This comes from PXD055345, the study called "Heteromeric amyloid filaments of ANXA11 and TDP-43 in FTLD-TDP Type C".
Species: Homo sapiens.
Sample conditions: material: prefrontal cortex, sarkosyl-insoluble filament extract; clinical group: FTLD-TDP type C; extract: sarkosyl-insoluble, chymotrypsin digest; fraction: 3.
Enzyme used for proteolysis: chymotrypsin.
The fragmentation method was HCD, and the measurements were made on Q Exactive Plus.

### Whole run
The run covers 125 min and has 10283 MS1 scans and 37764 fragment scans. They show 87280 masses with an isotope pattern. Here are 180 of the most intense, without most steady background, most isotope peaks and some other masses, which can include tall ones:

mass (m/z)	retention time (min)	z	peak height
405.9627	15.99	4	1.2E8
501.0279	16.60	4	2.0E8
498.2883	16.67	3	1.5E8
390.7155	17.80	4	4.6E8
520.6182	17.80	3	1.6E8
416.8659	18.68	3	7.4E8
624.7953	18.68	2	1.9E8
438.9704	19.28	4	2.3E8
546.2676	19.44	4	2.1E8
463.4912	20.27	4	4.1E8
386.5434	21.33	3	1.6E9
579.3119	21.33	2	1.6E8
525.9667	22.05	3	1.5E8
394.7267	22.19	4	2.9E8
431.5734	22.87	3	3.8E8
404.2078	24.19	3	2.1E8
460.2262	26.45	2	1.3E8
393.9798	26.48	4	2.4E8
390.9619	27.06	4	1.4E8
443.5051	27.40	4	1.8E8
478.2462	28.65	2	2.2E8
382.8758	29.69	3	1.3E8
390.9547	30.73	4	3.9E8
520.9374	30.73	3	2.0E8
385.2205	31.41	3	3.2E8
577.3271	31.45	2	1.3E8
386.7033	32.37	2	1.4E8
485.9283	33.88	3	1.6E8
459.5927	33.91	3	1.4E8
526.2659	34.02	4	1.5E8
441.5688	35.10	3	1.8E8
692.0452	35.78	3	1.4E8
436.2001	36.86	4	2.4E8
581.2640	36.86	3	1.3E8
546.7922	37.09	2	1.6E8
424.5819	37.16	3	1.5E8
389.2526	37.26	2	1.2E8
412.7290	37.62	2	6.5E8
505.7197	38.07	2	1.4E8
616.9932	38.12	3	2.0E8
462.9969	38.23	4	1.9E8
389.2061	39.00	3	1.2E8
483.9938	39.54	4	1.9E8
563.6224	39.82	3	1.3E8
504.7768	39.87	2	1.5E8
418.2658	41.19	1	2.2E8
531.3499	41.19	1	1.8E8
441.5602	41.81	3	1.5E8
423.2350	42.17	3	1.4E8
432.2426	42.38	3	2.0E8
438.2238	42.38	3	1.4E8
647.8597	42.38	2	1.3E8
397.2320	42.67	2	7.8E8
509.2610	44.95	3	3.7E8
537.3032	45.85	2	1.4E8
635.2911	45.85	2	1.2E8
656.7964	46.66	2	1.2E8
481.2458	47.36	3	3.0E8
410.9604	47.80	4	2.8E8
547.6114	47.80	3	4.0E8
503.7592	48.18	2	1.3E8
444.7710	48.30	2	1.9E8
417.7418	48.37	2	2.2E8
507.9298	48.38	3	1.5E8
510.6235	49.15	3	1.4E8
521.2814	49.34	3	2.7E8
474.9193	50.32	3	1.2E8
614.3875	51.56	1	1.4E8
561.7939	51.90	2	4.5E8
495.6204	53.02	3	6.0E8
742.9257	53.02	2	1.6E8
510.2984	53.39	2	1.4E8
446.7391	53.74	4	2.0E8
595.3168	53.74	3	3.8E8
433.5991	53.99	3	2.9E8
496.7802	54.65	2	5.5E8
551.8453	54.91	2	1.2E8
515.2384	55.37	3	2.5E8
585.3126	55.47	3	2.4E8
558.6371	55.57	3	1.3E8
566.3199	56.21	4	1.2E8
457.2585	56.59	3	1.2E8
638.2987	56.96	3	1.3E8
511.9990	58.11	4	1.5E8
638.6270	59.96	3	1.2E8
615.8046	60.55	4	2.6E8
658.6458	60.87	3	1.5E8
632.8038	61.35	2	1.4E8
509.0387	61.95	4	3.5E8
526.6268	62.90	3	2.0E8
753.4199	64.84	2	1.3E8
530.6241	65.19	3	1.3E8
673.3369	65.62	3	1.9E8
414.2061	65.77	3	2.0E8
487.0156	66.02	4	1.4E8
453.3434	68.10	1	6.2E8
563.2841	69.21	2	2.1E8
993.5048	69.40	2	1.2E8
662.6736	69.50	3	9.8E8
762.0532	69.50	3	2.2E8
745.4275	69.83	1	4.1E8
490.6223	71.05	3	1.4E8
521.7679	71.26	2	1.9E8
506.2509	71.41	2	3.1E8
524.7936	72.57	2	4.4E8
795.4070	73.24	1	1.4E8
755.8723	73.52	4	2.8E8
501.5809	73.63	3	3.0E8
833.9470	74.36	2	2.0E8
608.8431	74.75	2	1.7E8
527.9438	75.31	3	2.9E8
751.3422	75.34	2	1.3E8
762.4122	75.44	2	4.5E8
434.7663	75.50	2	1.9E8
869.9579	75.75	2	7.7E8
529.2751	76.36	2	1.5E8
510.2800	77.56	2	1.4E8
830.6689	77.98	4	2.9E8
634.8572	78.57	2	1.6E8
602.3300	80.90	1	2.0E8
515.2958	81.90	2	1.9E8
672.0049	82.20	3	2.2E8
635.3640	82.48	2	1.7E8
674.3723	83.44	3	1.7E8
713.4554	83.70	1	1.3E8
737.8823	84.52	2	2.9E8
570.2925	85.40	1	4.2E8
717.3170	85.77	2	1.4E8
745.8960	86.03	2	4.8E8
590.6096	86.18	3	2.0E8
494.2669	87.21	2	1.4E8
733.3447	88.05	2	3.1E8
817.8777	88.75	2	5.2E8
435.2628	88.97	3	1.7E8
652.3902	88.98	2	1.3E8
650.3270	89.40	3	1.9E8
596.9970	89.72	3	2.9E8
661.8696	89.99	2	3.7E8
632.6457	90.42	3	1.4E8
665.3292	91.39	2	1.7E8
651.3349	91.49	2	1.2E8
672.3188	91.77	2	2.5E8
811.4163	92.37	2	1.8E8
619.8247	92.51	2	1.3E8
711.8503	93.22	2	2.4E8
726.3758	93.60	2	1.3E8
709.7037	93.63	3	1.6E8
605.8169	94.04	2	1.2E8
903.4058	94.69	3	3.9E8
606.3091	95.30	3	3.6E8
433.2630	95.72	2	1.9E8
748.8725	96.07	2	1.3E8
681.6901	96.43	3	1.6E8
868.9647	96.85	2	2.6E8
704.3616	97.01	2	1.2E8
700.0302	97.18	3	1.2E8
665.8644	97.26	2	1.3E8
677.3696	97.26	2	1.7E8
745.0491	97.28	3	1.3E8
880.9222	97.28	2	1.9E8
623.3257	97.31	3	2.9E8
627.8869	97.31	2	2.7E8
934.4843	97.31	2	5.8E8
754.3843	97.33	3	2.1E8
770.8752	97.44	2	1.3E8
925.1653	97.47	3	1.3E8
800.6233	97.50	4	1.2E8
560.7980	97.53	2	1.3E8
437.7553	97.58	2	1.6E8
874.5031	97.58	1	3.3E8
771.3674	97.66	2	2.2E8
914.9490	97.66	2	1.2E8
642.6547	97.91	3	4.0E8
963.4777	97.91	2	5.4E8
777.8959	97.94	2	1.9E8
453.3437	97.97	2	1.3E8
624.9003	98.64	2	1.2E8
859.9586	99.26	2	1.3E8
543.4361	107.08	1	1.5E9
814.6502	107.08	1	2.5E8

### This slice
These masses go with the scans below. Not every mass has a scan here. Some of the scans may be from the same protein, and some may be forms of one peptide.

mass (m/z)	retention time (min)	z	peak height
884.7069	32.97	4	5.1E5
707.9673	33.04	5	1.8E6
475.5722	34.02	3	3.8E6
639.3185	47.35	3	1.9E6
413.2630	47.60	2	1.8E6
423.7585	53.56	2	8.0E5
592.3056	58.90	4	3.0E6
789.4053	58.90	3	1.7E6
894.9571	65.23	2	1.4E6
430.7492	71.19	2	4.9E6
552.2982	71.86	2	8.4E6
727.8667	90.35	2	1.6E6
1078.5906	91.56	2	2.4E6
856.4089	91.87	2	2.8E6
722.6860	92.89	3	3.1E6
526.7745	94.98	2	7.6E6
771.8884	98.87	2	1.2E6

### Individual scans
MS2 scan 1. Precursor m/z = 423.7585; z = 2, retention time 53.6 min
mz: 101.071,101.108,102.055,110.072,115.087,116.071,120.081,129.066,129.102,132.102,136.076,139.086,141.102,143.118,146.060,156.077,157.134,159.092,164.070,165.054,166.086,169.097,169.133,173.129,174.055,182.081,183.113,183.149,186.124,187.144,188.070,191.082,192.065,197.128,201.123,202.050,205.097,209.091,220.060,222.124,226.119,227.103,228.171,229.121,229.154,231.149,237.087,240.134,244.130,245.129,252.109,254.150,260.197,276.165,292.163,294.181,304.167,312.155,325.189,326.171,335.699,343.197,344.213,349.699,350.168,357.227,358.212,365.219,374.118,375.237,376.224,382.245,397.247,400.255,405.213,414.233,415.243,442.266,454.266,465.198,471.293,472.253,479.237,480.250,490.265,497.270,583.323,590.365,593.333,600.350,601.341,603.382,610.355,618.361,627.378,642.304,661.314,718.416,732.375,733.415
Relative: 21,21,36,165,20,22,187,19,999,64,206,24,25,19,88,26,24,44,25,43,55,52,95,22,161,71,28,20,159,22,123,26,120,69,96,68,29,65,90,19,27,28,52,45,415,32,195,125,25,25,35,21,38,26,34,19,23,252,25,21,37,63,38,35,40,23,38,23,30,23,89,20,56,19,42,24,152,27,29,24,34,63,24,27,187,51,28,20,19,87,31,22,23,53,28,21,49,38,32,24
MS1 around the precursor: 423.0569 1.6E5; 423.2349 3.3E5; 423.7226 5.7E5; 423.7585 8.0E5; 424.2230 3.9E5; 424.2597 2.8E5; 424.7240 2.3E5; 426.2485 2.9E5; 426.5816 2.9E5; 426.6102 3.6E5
Ion assignments: 132.102 is y1 +L, 229.154 is y2 +P, 376.224 is y3 +F, 603.382 is y5 +VK, 718.416 is y6 +D, 244.130 is b2 +KD, 343.197 is b3 +V, 471.293 is b4 +K, 618.361 is b5 +F, 358.212 is b6++ +P, 226.119 is b2-H2O, 227.103 is b2-NH3, 325.189 is b3-H2O, 326.171 is b3-NH3, 454.266 is b4-NH3, 600.350 is b5-H2O, 601.341 is b5-NH3, 349.699 is b6-NH3++, 101.108 is a1, 590.365 is a5, 415.243 is precursor-NH3++, 375.237 is internal VKF, 490.265 is internal DVKF, 120.081 is Imm-F
Candidates:
- KDVKFPL (secure)
Protein: Ubiquitin carboxyl-terminal hydrolase 14 (USP14, P54578)

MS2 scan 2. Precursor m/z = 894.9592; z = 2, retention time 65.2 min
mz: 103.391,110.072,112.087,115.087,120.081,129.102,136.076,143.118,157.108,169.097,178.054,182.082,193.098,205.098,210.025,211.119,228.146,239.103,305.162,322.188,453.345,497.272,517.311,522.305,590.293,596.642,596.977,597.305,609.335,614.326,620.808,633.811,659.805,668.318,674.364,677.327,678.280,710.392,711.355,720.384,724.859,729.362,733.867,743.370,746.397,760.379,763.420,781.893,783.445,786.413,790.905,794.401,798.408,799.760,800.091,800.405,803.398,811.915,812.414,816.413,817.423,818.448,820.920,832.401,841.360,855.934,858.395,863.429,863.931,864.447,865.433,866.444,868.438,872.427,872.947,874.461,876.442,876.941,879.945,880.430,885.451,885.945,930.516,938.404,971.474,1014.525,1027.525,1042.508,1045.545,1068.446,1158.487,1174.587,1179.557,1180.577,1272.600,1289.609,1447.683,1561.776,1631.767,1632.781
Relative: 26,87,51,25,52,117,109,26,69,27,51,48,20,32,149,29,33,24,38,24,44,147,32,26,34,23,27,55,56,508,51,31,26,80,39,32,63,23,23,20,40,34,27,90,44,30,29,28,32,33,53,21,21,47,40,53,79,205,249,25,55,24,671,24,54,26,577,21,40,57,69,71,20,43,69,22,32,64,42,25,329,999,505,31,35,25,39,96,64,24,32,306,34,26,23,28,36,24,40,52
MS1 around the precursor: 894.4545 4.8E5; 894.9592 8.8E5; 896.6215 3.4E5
Ion assignments: 322.188 is y2 +RF, 522.305 is y4 +SI, 609.335 is y5 +S, 746.397 is y6 +H, 817.423 is y7 +A, 930.516 is y8 +L, 1045.545 is y9 +D, 1174.587 is y10 +E, 1289.609 is y11 +D, 1447.683 is y13 +GT, 816.413 is y15++ +AI, 228.146 is b2 +RA, 614.326 is b6, 743.370 is b7 +E, 858.395 is b8 +D, 971.474 is b9 +L, 1042.508 is b10 +A, 590.293 is b11++ +H, 633.811 is b12++ +S, 677.327 is b13++ +S, 733.867 is b14++ +I, 811.915 is b15++ +R, 305.162 is y2-NH3, 729.362 is y6-NH3, 800.405 is y7-NH3, 1027.525 is y9-H2O, 1272.600 is y11-NH3, 211.119 is b2-NH3, 597.305 is b6-NH3, 841.360 is b8-NH3, 668.318 is b13-H2O++, 724.859 is b14-H2O++, 803.398 is b15-NH3++, 1014.525 is a10, 885.451 is precursor-H2O++, 885.945 is precursor-NH3++, 110.072 is Imm-H, 112.087 is Imm-R-NH3, 120.081 is Imm-F, 812.414 is b15++ 13C
Candidates:
- RAIGTDEDLAHSSIRF at M+1 (secure)
Protein: Cysteine desulfurase (NFS1, Q9Y697)

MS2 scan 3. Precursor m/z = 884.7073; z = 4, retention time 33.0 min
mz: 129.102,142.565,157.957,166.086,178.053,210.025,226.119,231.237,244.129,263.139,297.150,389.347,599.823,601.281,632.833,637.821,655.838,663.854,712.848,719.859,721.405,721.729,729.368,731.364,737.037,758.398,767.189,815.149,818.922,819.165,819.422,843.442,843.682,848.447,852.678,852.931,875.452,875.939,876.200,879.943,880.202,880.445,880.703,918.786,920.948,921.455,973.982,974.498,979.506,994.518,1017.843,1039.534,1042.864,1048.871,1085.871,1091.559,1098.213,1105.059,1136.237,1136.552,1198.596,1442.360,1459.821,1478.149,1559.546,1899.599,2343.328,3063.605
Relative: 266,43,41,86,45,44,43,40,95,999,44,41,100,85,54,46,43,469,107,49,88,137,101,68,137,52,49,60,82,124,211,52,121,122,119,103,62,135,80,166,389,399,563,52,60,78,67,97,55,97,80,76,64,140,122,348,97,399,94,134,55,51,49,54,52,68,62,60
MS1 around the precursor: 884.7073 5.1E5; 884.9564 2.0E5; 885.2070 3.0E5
Ion assignments: 166.086 is y1 +F, 263.139 is y2 +P, 1039.534 is y8, 632.833 is y10++ +PQ, 719.859 is y12++ +SS, 1105.059 is y19++, 737.037 is y19+++, 1136.237 is y29+++, 244.129 is b2 +KD, 601.281 is b5 +LED, 729.368 is b6 +K, 599.823 is b10++, 663.854 is b11++ +Q, 920.948 is b16++, 875.452 is b23+++, 1091.559 is b28+++, 226.119 is b2-H2O, 879.943 is precursor-H2O++++, 880.202 is precursor-NH3++++, 921.455 is b16++ 13C
Candidates:
- KDLEDKKVNQQPNTSDKKSSPQKEVKYEPF at M+1 (probable)
Protein: Ubiquitin carboxyl-terminal hydrolase 14 (USP14, P54578)

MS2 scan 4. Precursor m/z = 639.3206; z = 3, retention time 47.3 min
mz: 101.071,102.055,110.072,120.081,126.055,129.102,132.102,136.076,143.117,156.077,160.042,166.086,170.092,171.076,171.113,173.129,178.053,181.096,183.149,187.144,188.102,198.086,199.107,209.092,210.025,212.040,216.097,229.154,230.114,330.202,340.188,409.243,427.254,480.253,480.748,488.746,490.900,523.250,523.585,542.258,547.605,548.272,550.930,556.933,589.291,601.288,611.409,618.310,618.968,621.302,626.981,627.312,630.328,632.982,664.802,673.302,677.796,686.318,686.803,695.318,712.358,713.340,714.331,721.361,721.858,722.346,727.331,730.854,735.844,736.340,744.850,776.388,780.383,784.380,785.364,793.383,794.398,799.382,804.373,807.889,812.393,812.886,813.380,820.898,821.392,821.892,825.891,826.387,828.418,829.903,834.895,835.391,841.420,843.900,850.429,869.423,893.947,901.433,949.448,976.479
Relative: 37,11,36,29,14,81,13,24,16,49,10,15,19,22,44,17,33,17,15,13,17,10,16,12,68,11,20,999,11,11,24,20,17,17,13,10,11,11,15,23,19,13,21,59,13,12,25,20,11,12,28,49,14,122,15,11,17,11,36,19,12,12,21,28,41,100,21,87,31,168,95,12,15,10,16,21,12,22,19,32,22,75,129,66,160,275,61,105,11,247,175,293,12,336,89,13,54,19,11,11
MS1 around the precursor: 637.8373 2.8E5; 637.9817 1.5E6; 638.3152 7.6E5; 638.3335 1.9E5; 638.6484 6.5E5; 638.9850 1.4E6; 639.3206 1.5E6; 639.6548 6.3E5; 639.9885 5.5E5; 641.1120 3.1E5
Ion assignments: 132.102 is y1 +L, 229.154 is y2 +P, 330.202 is y3 +T, 427.254 is y4 +P, 850.429 is y17++, 893.947 is y18++ +S, 216.097 is b2 +QS, 695.318 is b14++, 744.850 is b15++ +V, 793.383 is b16++ +P, 843.900 is b17++ +T, 409.243 is y4-H2O, 841.420 is y17-H2O++, 198.086 is b2-H2O, 686.318 is b14-H2O++, 686.803 is b14-NH3++, 735.844 is b15-H2O++, 736.340 is b15-NH3++, 834.895 is b17-H2O++, 835.391 is b17-NH3++, 101.071 is a1, 188.102 is a2, 632.982 is precursor-H2O+++, 171.113 is internal PT-CO, 181.096 is internal PT-H2O, 199.107 is internal PT, 102.055 is Imm-E
Candidates:
- QSGGGQERGMRSGTVPTPL at M+1 (probable)
Protein: Cysteine desulfurase (NFS1, Q9Y697)

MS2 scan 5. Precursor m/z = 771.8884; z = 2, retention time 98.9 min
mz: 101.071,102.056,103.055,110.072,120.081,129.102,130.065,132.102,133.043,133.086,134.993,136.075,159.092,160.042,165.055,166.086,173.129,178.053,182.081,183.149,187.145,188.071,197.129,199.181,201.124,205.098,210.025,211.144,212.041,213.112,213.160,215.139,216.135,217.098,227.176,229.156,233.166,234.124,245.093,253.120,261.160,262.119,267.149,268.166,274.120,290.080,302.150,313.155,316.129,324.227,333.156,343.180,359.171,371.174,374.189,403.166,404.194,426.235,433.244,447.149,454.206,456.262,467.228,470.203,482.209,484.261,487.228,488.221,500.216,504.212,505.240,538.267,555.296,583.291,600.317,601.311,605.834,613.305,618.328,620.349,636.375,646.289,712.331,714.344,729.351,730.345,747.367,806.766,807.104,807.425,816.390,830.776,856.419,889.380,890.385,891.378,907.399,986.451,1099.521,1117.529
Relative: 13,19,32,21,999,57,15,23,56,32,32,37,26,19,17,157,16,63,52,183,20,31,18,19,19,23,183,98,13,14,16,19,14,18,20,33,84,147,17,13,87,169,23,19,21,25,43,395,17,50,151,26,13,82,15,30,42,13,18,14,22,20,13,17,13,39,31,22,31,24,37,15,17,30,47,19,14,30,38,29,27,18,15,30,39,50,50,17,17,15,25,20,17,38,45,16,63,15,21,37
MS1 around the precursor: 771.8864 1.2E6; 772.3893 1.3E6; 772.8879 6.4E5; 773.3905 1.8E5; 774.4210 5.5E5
Ion assignments: 166.086 is y1 +F, 313.155 is y2 +F, 426.235 is y3 +I, 636.375 is y5 +PI, 262.119 is b2 +NF, 333.156 is b3 +A, 404.194 is b4 +A, 505.240 is b5 +T, 618.328 is b6 +L, 747.367 is b7 +E, 907.399 is b8 +C[+57.0215], 1117.529 is b10 +PI, 245.093 is b2-NH3, 316.129 is b3-NH3, 487.228 is b5-H2O, 600.317 is b6-H2O, 729.351 is b7-H2O, 730.345 is b7-NH3, 889.380 is b8-H2O, 1099.521 is b10-H2O, 234.124 is a2, 183.149 is internal PI-CO, 187.145 is internal TL-CO, 197.129 is internal TL-H2O, 199.181 is internal II-CO, 211.144 is internal PI, 215.139 is internal TL, 227.176 is internal II, 233.166 is internal IF-CO, 261.160 is internal IF, 290.080 is internal EC[+57.0215], 324.227 is internal PII, 371.174 is internal C[+57.0215]PI, 403.166 is internal LEC[+57.0215], 484.261 is internal C[+57.0215]PII, 500.216 is internal LEC[+57.0215]P, 504.212 is internal TLEC[+57.0215], 102.056 is Imm-E, 120.081 is Imm-F, 133.043 is Imm-C(cam)
Candidates:
- NFAATLEC[+57.0215]PIIFF (secure)
Protein: 2-oxoisovalerate dehydrogenase subunit alpha, mitochondrial (BCKDHA, P12694)

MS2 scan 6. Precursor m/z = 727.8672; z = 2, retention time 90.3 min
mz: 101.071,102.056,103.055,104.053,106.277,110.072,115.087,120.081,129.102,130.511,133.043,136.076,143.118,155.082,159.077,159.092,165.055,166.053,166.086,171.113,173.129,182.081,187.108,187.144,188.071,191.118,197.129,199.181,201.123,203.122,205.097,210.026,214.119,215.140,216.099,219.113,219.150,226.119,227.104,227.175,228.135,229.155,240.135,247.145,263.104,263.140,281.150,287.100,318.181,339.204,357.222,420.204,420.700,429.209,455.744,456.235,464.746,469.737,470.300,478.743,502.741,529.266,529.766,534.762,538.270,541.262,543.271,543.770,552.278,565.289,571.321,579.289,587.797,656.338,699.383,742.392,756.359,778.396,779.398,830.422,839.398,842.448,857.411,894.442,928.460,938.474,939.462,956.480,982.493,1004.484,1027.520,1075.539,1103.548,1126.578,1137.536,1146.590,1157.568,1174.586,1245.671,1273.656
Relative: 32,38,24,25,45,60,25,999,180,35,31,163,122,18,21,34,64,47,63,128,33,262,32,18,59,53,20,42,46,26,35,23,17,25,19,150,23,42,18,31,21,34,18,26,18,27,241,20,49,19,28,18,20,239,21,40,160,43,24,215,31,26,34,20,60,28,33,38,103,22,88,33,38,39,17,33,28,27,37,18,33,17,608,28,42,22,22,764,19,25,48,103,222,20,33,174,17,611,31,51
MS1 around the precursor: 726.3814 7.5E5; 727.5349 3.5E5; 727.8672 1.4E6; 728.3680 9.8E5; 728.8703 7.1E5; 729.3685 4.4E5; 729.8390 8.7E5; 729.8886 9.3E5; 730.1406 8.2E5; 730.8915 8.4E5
Ion assignments: 182.081 is y1 +Y, 281.150 is y2 +V, 201.123 is b2 +SI, 357.222 is b3 +R, 571.321 is b5 +VD, 857.411 is b8 +GND, 429.209 is b8++, 956.480 is b9 +V, 478.743 is b9++, 1103.548 is b10 +F, 552.278 is b10++, 1174.586 is b11 +A, 587.797 is b11++, 1273.656 is b12 +V, 263.140 is y2-H2O, 839.398 is b8-H2O, 420.204 is b8-H2O++, 420.700 is b8-NH3++, 938.474 is b9-H2O, 939.462 is b9-NH3, 469.737 is b9-H2O++, 543.271 is b10-H2O++, 543.770 is b10-NH3++, 1157.568 is b11-NH3, 579.289 is b11-NH3++, 173.129 is a2, 1146.590 is a11, 143.118 is internal AV-CO, 171.113 is internal AV, 191.118 is internal FA-CO, 219.113 is internal FA, 219.150 is internal VF-CO, 247.145 is internal VF, 287.100 is internal DGN, 318.181 is internal VFA, 120.081 is Imm-F, 136.076 is Imm-Y
Candidates:
- SIRVDGNDVFAVY (secure)
Protein: 2-oxoisovalerate dehydrogenase subunit alpha, mitochondrial (BCKDHA, P12694)

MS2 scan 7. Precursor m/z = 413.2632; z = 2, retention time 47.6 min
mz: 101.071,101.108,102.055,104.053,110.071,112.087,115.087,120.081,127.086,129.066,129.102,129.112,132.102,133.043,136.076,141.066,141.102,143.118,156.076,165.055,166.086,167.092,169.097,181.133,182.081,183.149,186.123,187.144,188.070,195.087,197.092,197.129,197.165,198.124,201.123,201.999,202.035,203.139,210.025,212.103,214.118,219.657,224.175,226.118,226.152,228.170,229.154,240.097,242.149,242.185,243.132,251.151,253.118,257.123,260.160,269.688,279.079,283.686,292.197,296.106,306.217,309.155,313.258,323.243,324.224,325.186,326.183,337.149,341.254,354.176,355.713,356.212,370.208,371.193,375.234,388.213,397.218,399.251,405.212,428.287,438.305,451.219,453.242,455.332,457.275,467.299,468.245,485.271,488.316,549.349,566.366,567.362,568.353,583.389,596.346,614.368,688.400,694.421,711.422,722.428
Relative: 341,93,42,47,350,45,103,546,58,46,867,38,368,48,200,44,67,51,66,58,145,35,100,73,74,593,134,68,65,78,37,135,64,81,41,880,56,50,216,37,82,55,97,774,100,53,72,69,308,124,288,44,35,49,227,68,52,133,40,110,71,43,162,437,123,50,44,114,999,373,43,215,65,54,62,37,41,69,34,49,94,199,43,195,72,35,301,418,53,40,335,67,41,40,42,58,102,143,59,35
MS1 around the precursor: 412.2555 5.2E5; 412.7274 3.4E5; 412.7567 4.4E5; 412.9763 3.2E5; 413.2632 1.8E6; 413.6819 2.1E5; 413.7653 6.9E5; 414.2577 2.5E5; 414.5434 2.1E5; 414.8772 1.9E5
Ion assignments: 132.102 is y1 +L, 260.160 is y2 +Q, 485.271 is y4 +PQ, 242.185 is b2 +KL, 341.254 is b3 +V, 438.305 is b4 +P, 219.657 is b4++, 566.366 is b5 +Q, 283.686 is b5++, 694.421 is b6 +Q, 242.149 is y2-H2O, 243.132 is y2-NH3, 370.208 is y3-H2O, 371.193 is y3-NH3, 468.245 is y4-NH3, 224.175 is b2-H2O, 323.243 is b3-H2O, 324.224 is b3-NH3, 101.108 is a1, 313.258 is a3, 325.186 is internal VPQ, 354.176 is internal PQQ, 453.242 is internal VPQQ, 101.071 is Imm-Q
Candidates:
- KLVPQQL (secure)
Protein: Cytochrome c oxidase subunit 5B, mitochondrial (COX5B, P10606)

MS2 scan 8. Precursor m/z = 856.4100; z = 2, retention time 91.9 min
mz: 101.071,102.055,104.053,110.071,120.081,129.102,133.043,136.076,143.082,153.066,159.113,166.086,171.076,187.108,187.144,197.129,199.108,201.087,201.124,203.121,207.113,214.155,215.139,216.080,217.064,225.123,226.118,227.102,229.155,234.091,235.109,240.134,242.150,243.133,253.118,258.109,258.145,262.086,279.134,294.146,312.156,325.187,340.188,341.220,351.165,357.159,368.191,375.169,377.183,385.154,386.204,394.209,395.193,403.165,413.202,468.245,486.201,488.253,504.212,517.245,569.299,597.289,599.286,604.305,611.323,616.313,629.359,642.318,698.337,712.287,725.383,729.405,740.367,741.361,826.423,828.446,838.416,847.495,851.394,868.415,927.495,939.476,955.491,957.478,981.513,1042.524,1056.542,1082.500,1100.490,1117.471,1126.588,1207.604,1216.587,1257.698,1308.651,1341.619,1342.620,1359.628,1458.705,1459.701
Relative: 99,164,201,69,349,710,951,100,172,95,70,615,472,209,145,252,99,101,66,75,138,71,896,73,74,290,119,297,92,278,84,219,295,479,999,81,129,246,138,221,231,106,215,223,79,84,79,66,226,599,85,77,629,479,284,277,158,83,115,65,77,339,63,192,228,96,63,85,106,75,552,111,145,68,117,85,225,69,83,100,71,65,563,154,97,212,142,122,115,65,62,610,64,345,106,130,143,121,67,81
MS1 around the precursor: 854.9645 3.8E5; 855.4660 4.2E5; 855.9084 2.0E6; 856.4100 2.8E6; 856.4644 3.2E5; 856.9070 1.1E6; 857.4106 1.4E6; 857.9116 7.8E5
Ion assignments: 166.086 is y1 +F, 253.118 is y2 +S, 611.323 is y5 +KMV, 740.367 is y6 +E, 981.513 is y8 +LQ, 1207.604 is y10 +PE, 604.305 is y10++, 1308.651 is y11 +T, 243.133 is b2 +EL, 403.165 is b3 +C[+57.0215], 504.212 is b4 +T, 1100.490 is b9, 1359.628 is b11 +KM, 1458.705 is b12 +V, 235.109 is y2-H2O, 851.394 is y7-NH3, 225.123 is b2-H2O, 385.154 is b3-H2O, 486.201 is b4-H2O, 1341.619 is b11-H2O, 102.055 is a1, 215.139 is a2, 375.169 is a3, 340.188 is internal PEL, 368.191 is internal QEK-H2O, 386.204 is internal QEK, 468.245 is internal PELQ, 488.253 is internal EKMV, 517.245 is internal QEKM, 597.289 is internal PELQE, 725.383 is internal PELQEK, 101.071 is Imm-Q, 104.053 is Imm-M, 120.081 is Imm-F, 133.043 is Imm-C(cam), 1342.620 is b11-H2O 13C, 1459.701 is b12 13C
Candidates:
- ELC[+57.0215]TPELQEKMVSF at M+1 (secure)
Protein: Ubiquitin carboxyl-terminal hydrolase 14 (USP14, P54578)

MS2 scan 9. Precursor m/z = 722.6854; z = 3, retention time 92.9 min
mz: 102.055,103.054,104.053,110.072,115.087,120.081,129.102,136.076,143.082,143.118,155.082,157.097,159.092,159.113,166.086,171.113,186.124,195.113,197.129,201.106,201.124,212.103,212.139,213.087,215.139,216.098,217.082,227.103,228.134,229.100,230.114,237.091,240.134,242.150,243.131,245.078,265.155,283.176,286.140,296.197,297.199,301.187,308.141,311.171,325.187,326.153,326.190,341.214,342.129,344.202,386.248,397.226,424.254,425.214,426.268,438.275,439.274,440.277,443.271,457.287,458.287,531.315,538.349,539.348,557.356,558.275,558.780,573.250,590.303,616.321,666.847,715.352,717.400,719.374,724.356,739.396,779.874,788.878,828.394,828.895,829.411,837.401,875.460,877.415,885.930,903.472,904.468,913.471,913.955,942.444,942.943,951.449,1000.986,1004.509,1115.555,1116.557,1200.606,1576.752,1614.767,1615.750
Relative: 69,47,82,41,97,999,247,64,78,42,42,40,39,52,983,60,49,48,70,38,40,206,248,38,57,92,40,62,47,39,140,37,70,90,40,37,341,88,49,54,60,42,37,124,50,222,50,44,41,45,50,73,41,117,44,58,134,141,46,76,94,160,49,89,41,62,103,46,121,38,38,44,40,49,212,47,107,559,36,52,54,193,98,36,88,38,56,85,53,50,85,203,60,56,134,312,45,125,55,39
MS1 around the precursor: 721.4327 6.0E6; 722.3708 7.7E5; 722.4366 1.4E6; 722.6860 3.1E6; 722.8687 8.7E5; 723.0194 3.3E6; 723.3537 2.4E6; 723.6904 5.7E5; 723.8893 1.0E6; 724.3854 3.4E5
Ion assignments: 166.086 is y1 +F, 265.155 is y2 +V, 590.303 is y5 +PPM, 186.124 is b2 +GK, 719.374 is b6, 875.460 is b8 +GV, 1004.509 is b9 +E, 616.321 is b11++ +LN, 666.847 is b12++ +T, 724.356 is b13++ +D, 1576.752 is b14 +E, 788.878 is b14++, 837.401 is b15++ +P, 885.930 is b16++ +P, 951.449 is b17++ +M, 1000.986 is b18++ +V, 715.352 is b13-H2O++, 779.874 is b14-H2O++, 828.394 is b15-H2O++, 828.895 is b15-NH3++, 877.415 is b16-NH3++, 942.444 is b17-H2O++, 942.943 is b17-NH3++, 129.102 is internal GV-CO, 157.097 is internal GV, 195.113 is internal PP, 201.106 is internal PM-CO, 216.098 is internal NT, 217.082 is internal TD, 227.103 is internal EP, 228.134 is internal LN, 229.100 is internal PM, 245.078 is internal DE, 286.140 is internal EGV, 326.153 is internal PPM, 342.129 is internal DEP, 102.055 is Imm-E, 104.053 is Imm-M, 120.081 is Imm-F
Candidates:
- GKEKFEGVELNTDEPPMVF (secure)
Protein: Ubiquitin carboxyl-terminal hydrolase 14 (USP14, P54578)

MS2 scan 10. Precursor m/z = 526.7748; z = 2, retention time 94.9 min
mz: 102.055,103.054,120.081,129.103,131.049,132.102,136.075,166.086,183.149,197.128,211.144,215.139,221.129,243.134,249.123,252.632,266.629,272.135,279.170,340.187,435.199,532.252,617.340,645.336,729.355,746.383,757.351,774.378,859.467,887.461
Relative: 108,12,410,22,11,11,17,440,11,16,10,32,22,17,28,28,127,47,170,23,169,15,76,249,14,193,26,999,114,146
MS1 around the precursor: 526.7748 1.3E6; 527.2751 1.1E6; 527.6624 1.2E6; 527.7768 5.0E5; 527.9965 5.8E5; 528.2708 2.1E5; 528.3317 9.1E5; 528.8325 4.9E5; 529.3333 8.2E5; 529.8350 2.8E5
Ion assignments: 166.086 is y1 +F, 279.170 is y2 +L, 272.135 is b2 +RD, 435.199 is b3 +Y, 532.252 is b4 +P, 266.629 is b4++, 645.336 is b5 +L, 774.378 is b6 +E, 887.461 is b7 +L, 757.351 is b6-NH3, 617.340 is a5, 746.383 is a6, 859.467 is a7, 183.149 is internal PL-CO, 211.144 is internal PL, 215.139 is internal LE-CO, 243.134 is internal LE, 340.187 is internal PLE, 102.055 is Imm-E, 120.081 is Imm-F, 136.075 is Imm-Y
Candidates:
- RDYPLELF (secure)
Protein: 2-oxoisovalerate dehydrogenase subunit alpha, mitochondrial (BCKDHA, P12694)

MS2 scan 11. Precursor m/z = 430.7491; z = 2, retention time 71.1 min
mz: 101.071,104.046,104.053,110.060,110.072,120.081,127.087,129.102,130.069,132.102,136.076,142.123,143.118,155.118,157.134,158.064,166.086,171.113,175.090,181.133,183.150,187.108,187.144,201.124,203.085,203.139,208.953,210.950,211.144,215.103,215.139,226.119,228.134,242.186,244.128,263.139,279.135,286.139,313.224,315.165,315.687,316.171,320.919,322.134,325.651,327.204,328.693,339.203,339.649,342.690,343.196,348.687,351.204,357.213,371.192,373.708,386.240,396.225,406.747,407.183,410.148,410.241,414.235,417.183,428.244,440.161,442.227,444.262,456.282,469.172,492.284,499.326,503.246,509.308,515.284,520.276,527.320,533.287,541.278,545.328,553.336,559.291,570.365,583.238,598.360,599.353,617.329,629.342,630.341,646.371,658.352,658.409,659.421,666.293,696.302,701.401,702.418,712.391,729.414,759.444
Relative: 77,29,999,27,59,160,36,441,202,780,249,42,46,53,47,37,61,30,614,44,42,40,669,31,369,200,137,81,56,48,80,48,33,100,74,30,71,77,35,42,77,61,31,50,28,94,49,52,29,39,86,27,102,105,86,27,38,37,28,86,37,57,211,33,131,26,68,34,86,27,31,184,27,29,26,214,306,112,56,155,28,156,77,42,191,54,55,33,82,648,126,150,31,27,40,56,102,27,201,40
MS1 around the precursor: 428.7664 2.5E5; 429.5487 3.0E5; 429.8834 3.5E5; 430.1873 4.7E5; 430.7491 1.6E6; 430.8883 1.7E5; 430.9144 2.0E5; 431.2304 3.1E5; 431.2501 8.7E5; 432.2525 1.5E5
Ion assignments: 132.102 is y1 +L, 203.139 is y2 +A, 545.328 is y5 +KDV, 658.409 is y6 +L, 203.085 is b2 +MA, 316.171 is b3 +L, 444.262 is b4 +K, 559.291 is b5 +D, 658.352 is b6 +V, 527.320 is y5-H2O, 541.278 is b5-H2O, 175.090 is a2, 286.139 is internal DVA, 313.224 is internal ALK, 343.196 is internal KDV, 357.213 is internal LKD, 414.235 is internal KDVA, 456.282 is internal LKDV, 104.053 is Imm-M
Candidates:
- MALKDVAL (probable)
Protein: Cysteine desulfurase (NFS1, Q9Y697)

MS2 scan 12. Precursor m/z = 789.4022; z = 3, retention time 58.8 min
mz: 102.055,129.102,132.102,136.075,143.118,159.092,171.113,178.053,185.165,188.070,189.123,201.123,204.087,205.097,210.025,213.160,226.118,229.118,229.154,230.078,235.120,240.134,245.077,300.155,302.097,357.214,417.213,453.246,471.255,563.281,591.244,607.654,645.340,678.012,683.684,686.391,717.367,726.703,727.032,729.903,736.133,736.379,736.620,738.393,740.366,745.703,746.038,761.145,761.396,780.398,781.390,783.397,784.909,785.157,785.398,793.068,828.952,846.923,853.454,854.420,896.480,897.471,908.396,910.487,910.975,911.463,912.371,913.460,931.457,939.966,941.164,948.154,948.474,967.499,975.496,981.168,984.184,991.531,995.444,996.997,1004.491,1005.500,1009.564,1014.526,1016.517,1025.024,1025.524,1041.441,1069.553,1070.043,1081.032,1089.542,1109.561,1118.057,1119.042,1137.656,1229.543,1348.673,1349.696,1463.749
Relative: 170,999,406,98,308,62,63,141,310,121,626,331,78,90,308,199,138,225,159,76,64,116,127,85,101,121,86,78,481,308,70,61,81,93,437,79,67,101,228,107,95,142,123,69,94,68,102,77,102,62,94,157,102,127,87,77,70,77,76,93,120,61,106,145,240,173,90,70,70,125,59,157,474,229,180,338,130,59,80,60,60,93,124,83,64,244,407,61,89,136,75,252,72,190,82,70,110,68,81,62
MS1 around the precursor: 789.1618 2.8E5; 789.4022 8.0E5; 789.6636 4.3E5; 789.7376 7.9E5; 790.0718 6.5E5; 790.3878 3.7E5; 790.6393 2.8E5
Ion assignments: 132.102 is y1 +L, 189.123 is y2 +G, 908.396 is y8, 1229.543 is y11 +PHS, 948.474 is y17++, 1005.500 is y18++ +N, 1069.553 is y19++ +K, 229.118 is b2 +VE, 357.214 is b3 +K, 471.255 is b4 +N, 783.397 is b7 +PQS, 896.480 is b8 +I, 1009.564 is b9 +L, 1137.656 is b10 +K, 686.391 is b12++ +PH, 729.903 is b13++ +S, 828.952 is b15++ +PT, 910.487 is b16++ +Y, 967.499 is b17++ +N, 1025.024 is b18++ +D, 1089.542 is b19++ +E, 1118.057 is b20++ +G, 171.113 is y2-H2O, 300.155 is y3-H2O, 939.966 is y17-NH3++, 996.997 is y18-NH3++, 453.246 is b4-H2O, 1016.517 is b18-NH3++, 1081.032 is b19-NH3++, 201.123 is a2, 302.097 is internal DEG, 591.244 is internal PTYND, 102.055 is Imm-E, 136.075 is Imm-Y, 1025.524 is b18++ 13C
Candidates:
- VEKNPQSILKPHSPTYNDEGL (secure)
Protein: Ubiquinol-cytochrome c reductase complex assembly factor 1 (UQCC1, Q9NVA1)

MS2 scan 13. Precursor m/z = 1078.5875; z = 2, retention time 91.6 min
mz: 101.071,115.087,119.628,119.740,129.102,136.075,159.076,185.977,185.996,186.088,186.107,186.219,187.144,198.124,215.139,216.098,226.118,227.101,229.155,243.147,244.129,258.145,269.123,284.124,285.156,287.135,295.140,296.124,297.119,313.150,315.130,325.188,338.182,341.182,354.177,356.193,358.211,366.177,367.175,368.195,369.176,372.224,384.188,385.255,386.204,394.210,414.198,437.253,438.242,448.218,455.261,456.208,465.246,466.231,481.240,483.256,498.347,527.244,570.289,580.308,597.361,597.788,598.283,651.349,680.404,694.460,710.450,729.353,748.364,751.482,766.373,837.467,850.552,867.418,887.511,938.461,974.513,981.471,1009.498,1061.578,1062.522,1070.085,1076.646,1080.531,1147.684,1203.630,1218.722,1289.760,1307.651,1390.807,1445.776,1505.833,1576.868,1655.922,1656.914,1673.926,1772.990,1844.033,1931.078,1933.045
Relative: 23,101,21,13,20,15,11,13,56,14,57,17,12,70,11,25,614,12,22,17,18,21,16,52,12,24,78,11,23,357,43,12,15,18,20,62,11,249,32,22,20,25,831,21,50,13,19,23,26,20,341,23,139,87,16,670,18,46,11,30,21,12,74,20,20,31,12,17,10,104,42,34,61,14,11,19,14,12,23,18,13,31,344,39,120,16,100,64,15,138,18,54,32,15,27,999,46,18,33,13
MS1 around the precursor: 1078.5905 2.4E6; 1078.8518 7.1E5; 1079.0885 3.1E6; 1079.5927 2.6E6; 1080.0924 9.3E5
Ion assignments: 229.155 is y2 +PL, 385.255 is y3 +R, 694.460 is y6 +PVL, 751.482 is y7 +G, 850.552 is y8 +V, 1076.646 is y10 +PE, 1147.684 is y11 +A, 1218.722 is y12 +A, 1289.760 is y13 +A, 1390.807 is y14 +T, 1505.833 is y15 +D, 1576.868 is y16 +A, 1673.926 is y17 +P, 837.467 is y17++, 1772.990 is y18 +V, 1844.033 is y19 +A, 226.118 is b2 +PQ, 313.150 is b3 +S, 384.188 is b4 +A, 483.256 is b5 +V, 580.308 is b6 +P, 651.349 is b7 +A, 766.373 is b8 +D, 867.418 is b9 +T, 938.461 is b10 +A, 1009.498 is b11 +A, 1080.531 is b12 +A, 1655.922 is y17-H2O, 295.140 is b3-H2O, 296.124 is b3-NH3, 366.177 is b4-H2O, 465.246 is b5-H2O, 466.231 is b5-NH3, 748.364 is b8-H2O, 1062.522 is b12-H2O, 198.124 is a2, 285.156 is a3, 356.193 is a4, 455.261 is a5, 1070.085 is precursor-NH3++, 159.076 is internal SA, 216.098 is internal QS, 227.101 is internal PE, 244.129 is internal TAA, 258.145 is internal SAV, 269.123 is internal QSA-H2O, 284.124 is internal PAD, 287.135 is internal QSA, 369.176 is internal AAPE, 386.204 is internal QSAV, 456.208 is internal PADTA, 527.244 is internal PADTAA, 101.071 is Imm-Q, 1656.914 is y17-H2O 13C
Candidates:
- PQSAVPADTAAAPEVGPVLRPL (secure)
Protein: Cysteine desulfurase (NFS1, Q9Y697)

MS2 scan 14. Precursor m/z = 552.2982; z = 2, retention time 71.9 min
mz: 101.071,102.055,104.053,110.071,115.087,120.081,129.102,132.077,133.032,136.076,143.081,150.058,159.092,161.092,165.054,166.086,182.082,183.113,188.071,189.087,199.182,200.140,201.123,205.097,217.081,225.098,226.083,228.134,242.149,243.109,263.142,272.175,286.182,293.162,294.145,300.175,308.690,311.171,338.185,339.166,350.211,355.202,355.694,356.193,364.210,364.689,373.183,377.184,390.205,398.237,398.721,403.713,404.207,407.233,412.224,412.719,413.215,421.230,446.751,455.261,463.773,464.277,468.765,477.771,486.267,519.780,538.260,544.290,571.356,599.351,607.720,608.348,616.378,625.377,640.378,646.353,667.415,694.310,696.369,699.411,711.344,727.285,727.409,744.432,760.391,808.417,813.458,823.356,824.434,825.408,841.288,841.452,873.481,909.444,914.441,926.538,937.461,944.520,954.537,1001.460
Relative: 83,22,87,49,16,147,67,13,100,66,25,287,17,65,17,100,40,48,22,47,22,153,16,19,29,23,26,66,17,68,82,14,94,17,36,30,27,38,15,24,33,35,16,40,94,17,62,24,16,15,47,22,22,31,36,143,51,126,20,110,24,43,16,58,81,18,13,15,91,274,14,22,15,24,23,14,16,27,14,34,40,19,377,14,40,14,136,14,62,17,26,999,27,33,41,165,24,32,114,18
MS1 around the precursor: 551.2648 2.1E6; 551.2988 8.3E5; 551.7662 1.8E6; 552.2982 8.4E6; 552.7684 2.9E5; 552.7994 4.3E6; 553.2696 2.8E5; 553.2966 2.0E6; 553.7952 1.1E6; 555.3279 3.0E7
Ion assignments: 150.058 is y1 +M, 263.142 is y2 +I, 377.184 is y3 +N, 217.081 is b2 +SE, 373.183 is b3 +R, 486.267 is b4 +L, 599.351 is b5 +I, 300.175 is b5++, 727.409 is b6 +Q, 364.210 is b6++, 841.452 is b7 +N, 421.230 is b7++, 954.537 is b8 +I, 477.771 is b8++, 355.202 is b6-H2O++, 355.694 is b6-NH3++, 412.224 is b7-H2O++, 412.719 is b7-NH3++, 468.765 is b8-H2O++, 189.087 is a2, 571.356 is a5, 699.411 is a6, 813.458 is a7, 926.538 is a8, 200.140 is internal NI-CO, 228.134 is internal NI, 242.149 is internal IQ, 243.109 is internal QN, 356.193 is internal IQN, 101.071 is Imm-Q, 102.055 is Imm-E, 104.053 is Imm-M
Candidates:
- SERLIQNIM (secure)
Protein: Cysteine desulfurase (NFS1, Q9Y697)

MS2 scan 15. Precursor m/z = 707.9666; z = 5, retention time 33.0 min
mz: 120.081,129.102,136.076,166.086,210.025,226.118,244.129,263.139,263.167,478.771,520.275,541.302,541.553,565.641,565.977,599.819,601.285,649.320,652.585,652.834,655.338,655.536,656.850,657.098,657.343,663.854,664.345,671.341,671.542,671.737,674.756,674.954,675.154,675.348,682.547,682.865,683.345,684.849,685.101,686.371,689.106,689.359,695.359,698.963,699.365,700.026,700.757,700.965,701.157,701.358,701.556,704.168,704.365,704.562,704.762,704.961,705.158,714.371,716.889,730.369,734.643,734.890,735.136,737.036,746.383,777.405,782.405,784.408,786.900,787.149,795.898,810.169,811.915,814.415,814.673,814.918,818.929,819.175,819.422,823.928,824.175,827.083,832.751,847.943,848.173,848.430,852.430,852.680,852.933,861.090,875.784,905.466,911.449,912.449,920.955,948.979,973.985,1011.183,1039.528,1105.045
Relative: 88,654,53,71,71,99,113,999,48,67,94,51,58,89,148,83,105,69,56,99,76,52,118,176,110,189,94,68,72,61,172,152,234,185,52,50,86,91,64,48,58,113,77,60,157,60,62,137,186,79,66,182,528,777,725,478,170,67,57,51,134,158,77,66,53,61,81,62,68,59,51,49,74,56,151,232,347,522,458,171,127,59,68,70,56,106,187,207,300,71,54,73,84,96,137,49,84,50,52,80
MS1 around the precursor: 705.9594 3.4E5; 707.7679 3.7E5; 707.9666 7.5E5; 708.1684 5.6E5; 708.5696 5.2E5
Ion assignments: 166.086 is y1 +F, 263.139 is y2 +P, 683.345 is y5 +KYE, 782.405 is y6 +V, 911.449 is y7 +E, 1039.528 is y8 +K, 520.275 is y8++, 847.943 is y14++, 565.641 is y14+++, 905.466 is y15++ +D, 948.979 is y16++ +S, 1105.045 is y19++ +PNT, 737.036 is y19+++, 244.129 is b2 +KD, 601.285 is b5 +LED, 478.771 is b8++ +KKV, 599.819 is b10++ +NQ, 663.854 is b11++ +Q, 920.955 is b16++, 832.751 is b22+++, 226.118 is b2-H2O, 655.338 is b11-NH3++, 912.449 is b16-NH3++, 704.168 is precursor-H2O^5, 704.365 is precursor-NH3^5, 120.081 is Imm-F, 136.076 is Imm-Y, 565.977 is y14+++ 13C, 704.562 is precursor-NH3^5 13C, 704.762 is precursor-NH3^5 13C2, 704.961 is precursor-NH3^5 13C3
Candidates:
- KDLEDKKVNQQPNTSDKKSSPQKEVKYEPF at M+1 (probable)
Protein: Ubiquitin carboxyl-terminal hydrolase 14 (USP14, P54578)

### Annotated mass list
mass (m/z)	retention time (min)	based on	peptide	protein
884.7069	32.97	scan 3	KDLEDKKVNQQPNTSDKKSSPQKEVKYEPF at M+1	USP14
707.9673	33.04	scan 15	KDLEDKKVNQQPNTSDKKSSPQKEVKYEPF at M+1	USP14
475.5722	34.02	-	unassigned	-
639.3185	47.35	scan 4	QSGGGQERGMRSGTVPTPL at M+1	NFS1
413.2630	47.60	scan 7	KLVPQQL	COX5B
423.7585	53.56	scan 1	KDVKFPL	USP14
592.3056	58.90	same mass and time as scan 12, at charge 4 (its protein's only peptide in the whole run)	VEKNPQSILKPHSPTYNDEGL	UQCC1 (rests on one peptide)
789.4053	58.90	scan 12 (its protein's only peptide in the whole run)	VEKNPQSILKPHSPTYNDEGL	UQCC1 (rests on one peptide)
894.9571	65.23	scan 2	RAIGTDEDLAHSSIRF at M+1	NFS1
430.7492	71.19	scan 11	MALKDVAL	NFS1
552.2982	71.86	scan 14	SERLIQNIM	NFS1
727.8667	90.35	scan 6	SIRVDGNDVFAVY	BCKDHA
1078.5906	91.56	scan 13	PQSAVPADTAAAPEVGPVLRPL	NFS1
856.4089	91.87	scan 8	ELC[+57.0215]TPELQEKMVSF at M+1	USP14
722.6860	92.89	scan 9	GKEKFEGVELNTDEPPMVF	USP14
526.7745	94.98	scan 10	RDYPLELF	BCKDHA
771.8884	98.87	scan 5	NFAATLEC[+57.0215]PIIFF	BCKDHA

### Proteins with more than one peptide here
- Scans 1, 3, 8, 9 and 15: 4 peptides of Ubiquitin carboxyl-terminal hydrolase 14 (USP14, P54578). These scans cover residues 11-29, 345-351, 357-370 and 375-404 of its 494 residues.
- Scans 2, 4, 11, 13 and 14: 5 peptides of Cysteine desulfurase (NFS1, Q9Y697). These scans cover residues 38-59, 282-300, 326-334, 368-375 and 393-408 of its 457 residues.
- Scans 5, 6 and 10: 3 peptides of 2-oxoisovalerate dehydrogenase subunit alpha, mitochondrial (BCKDHA, P12694). These scans cover residues 167-174, 251-263 and 295-307 of its 445 residues.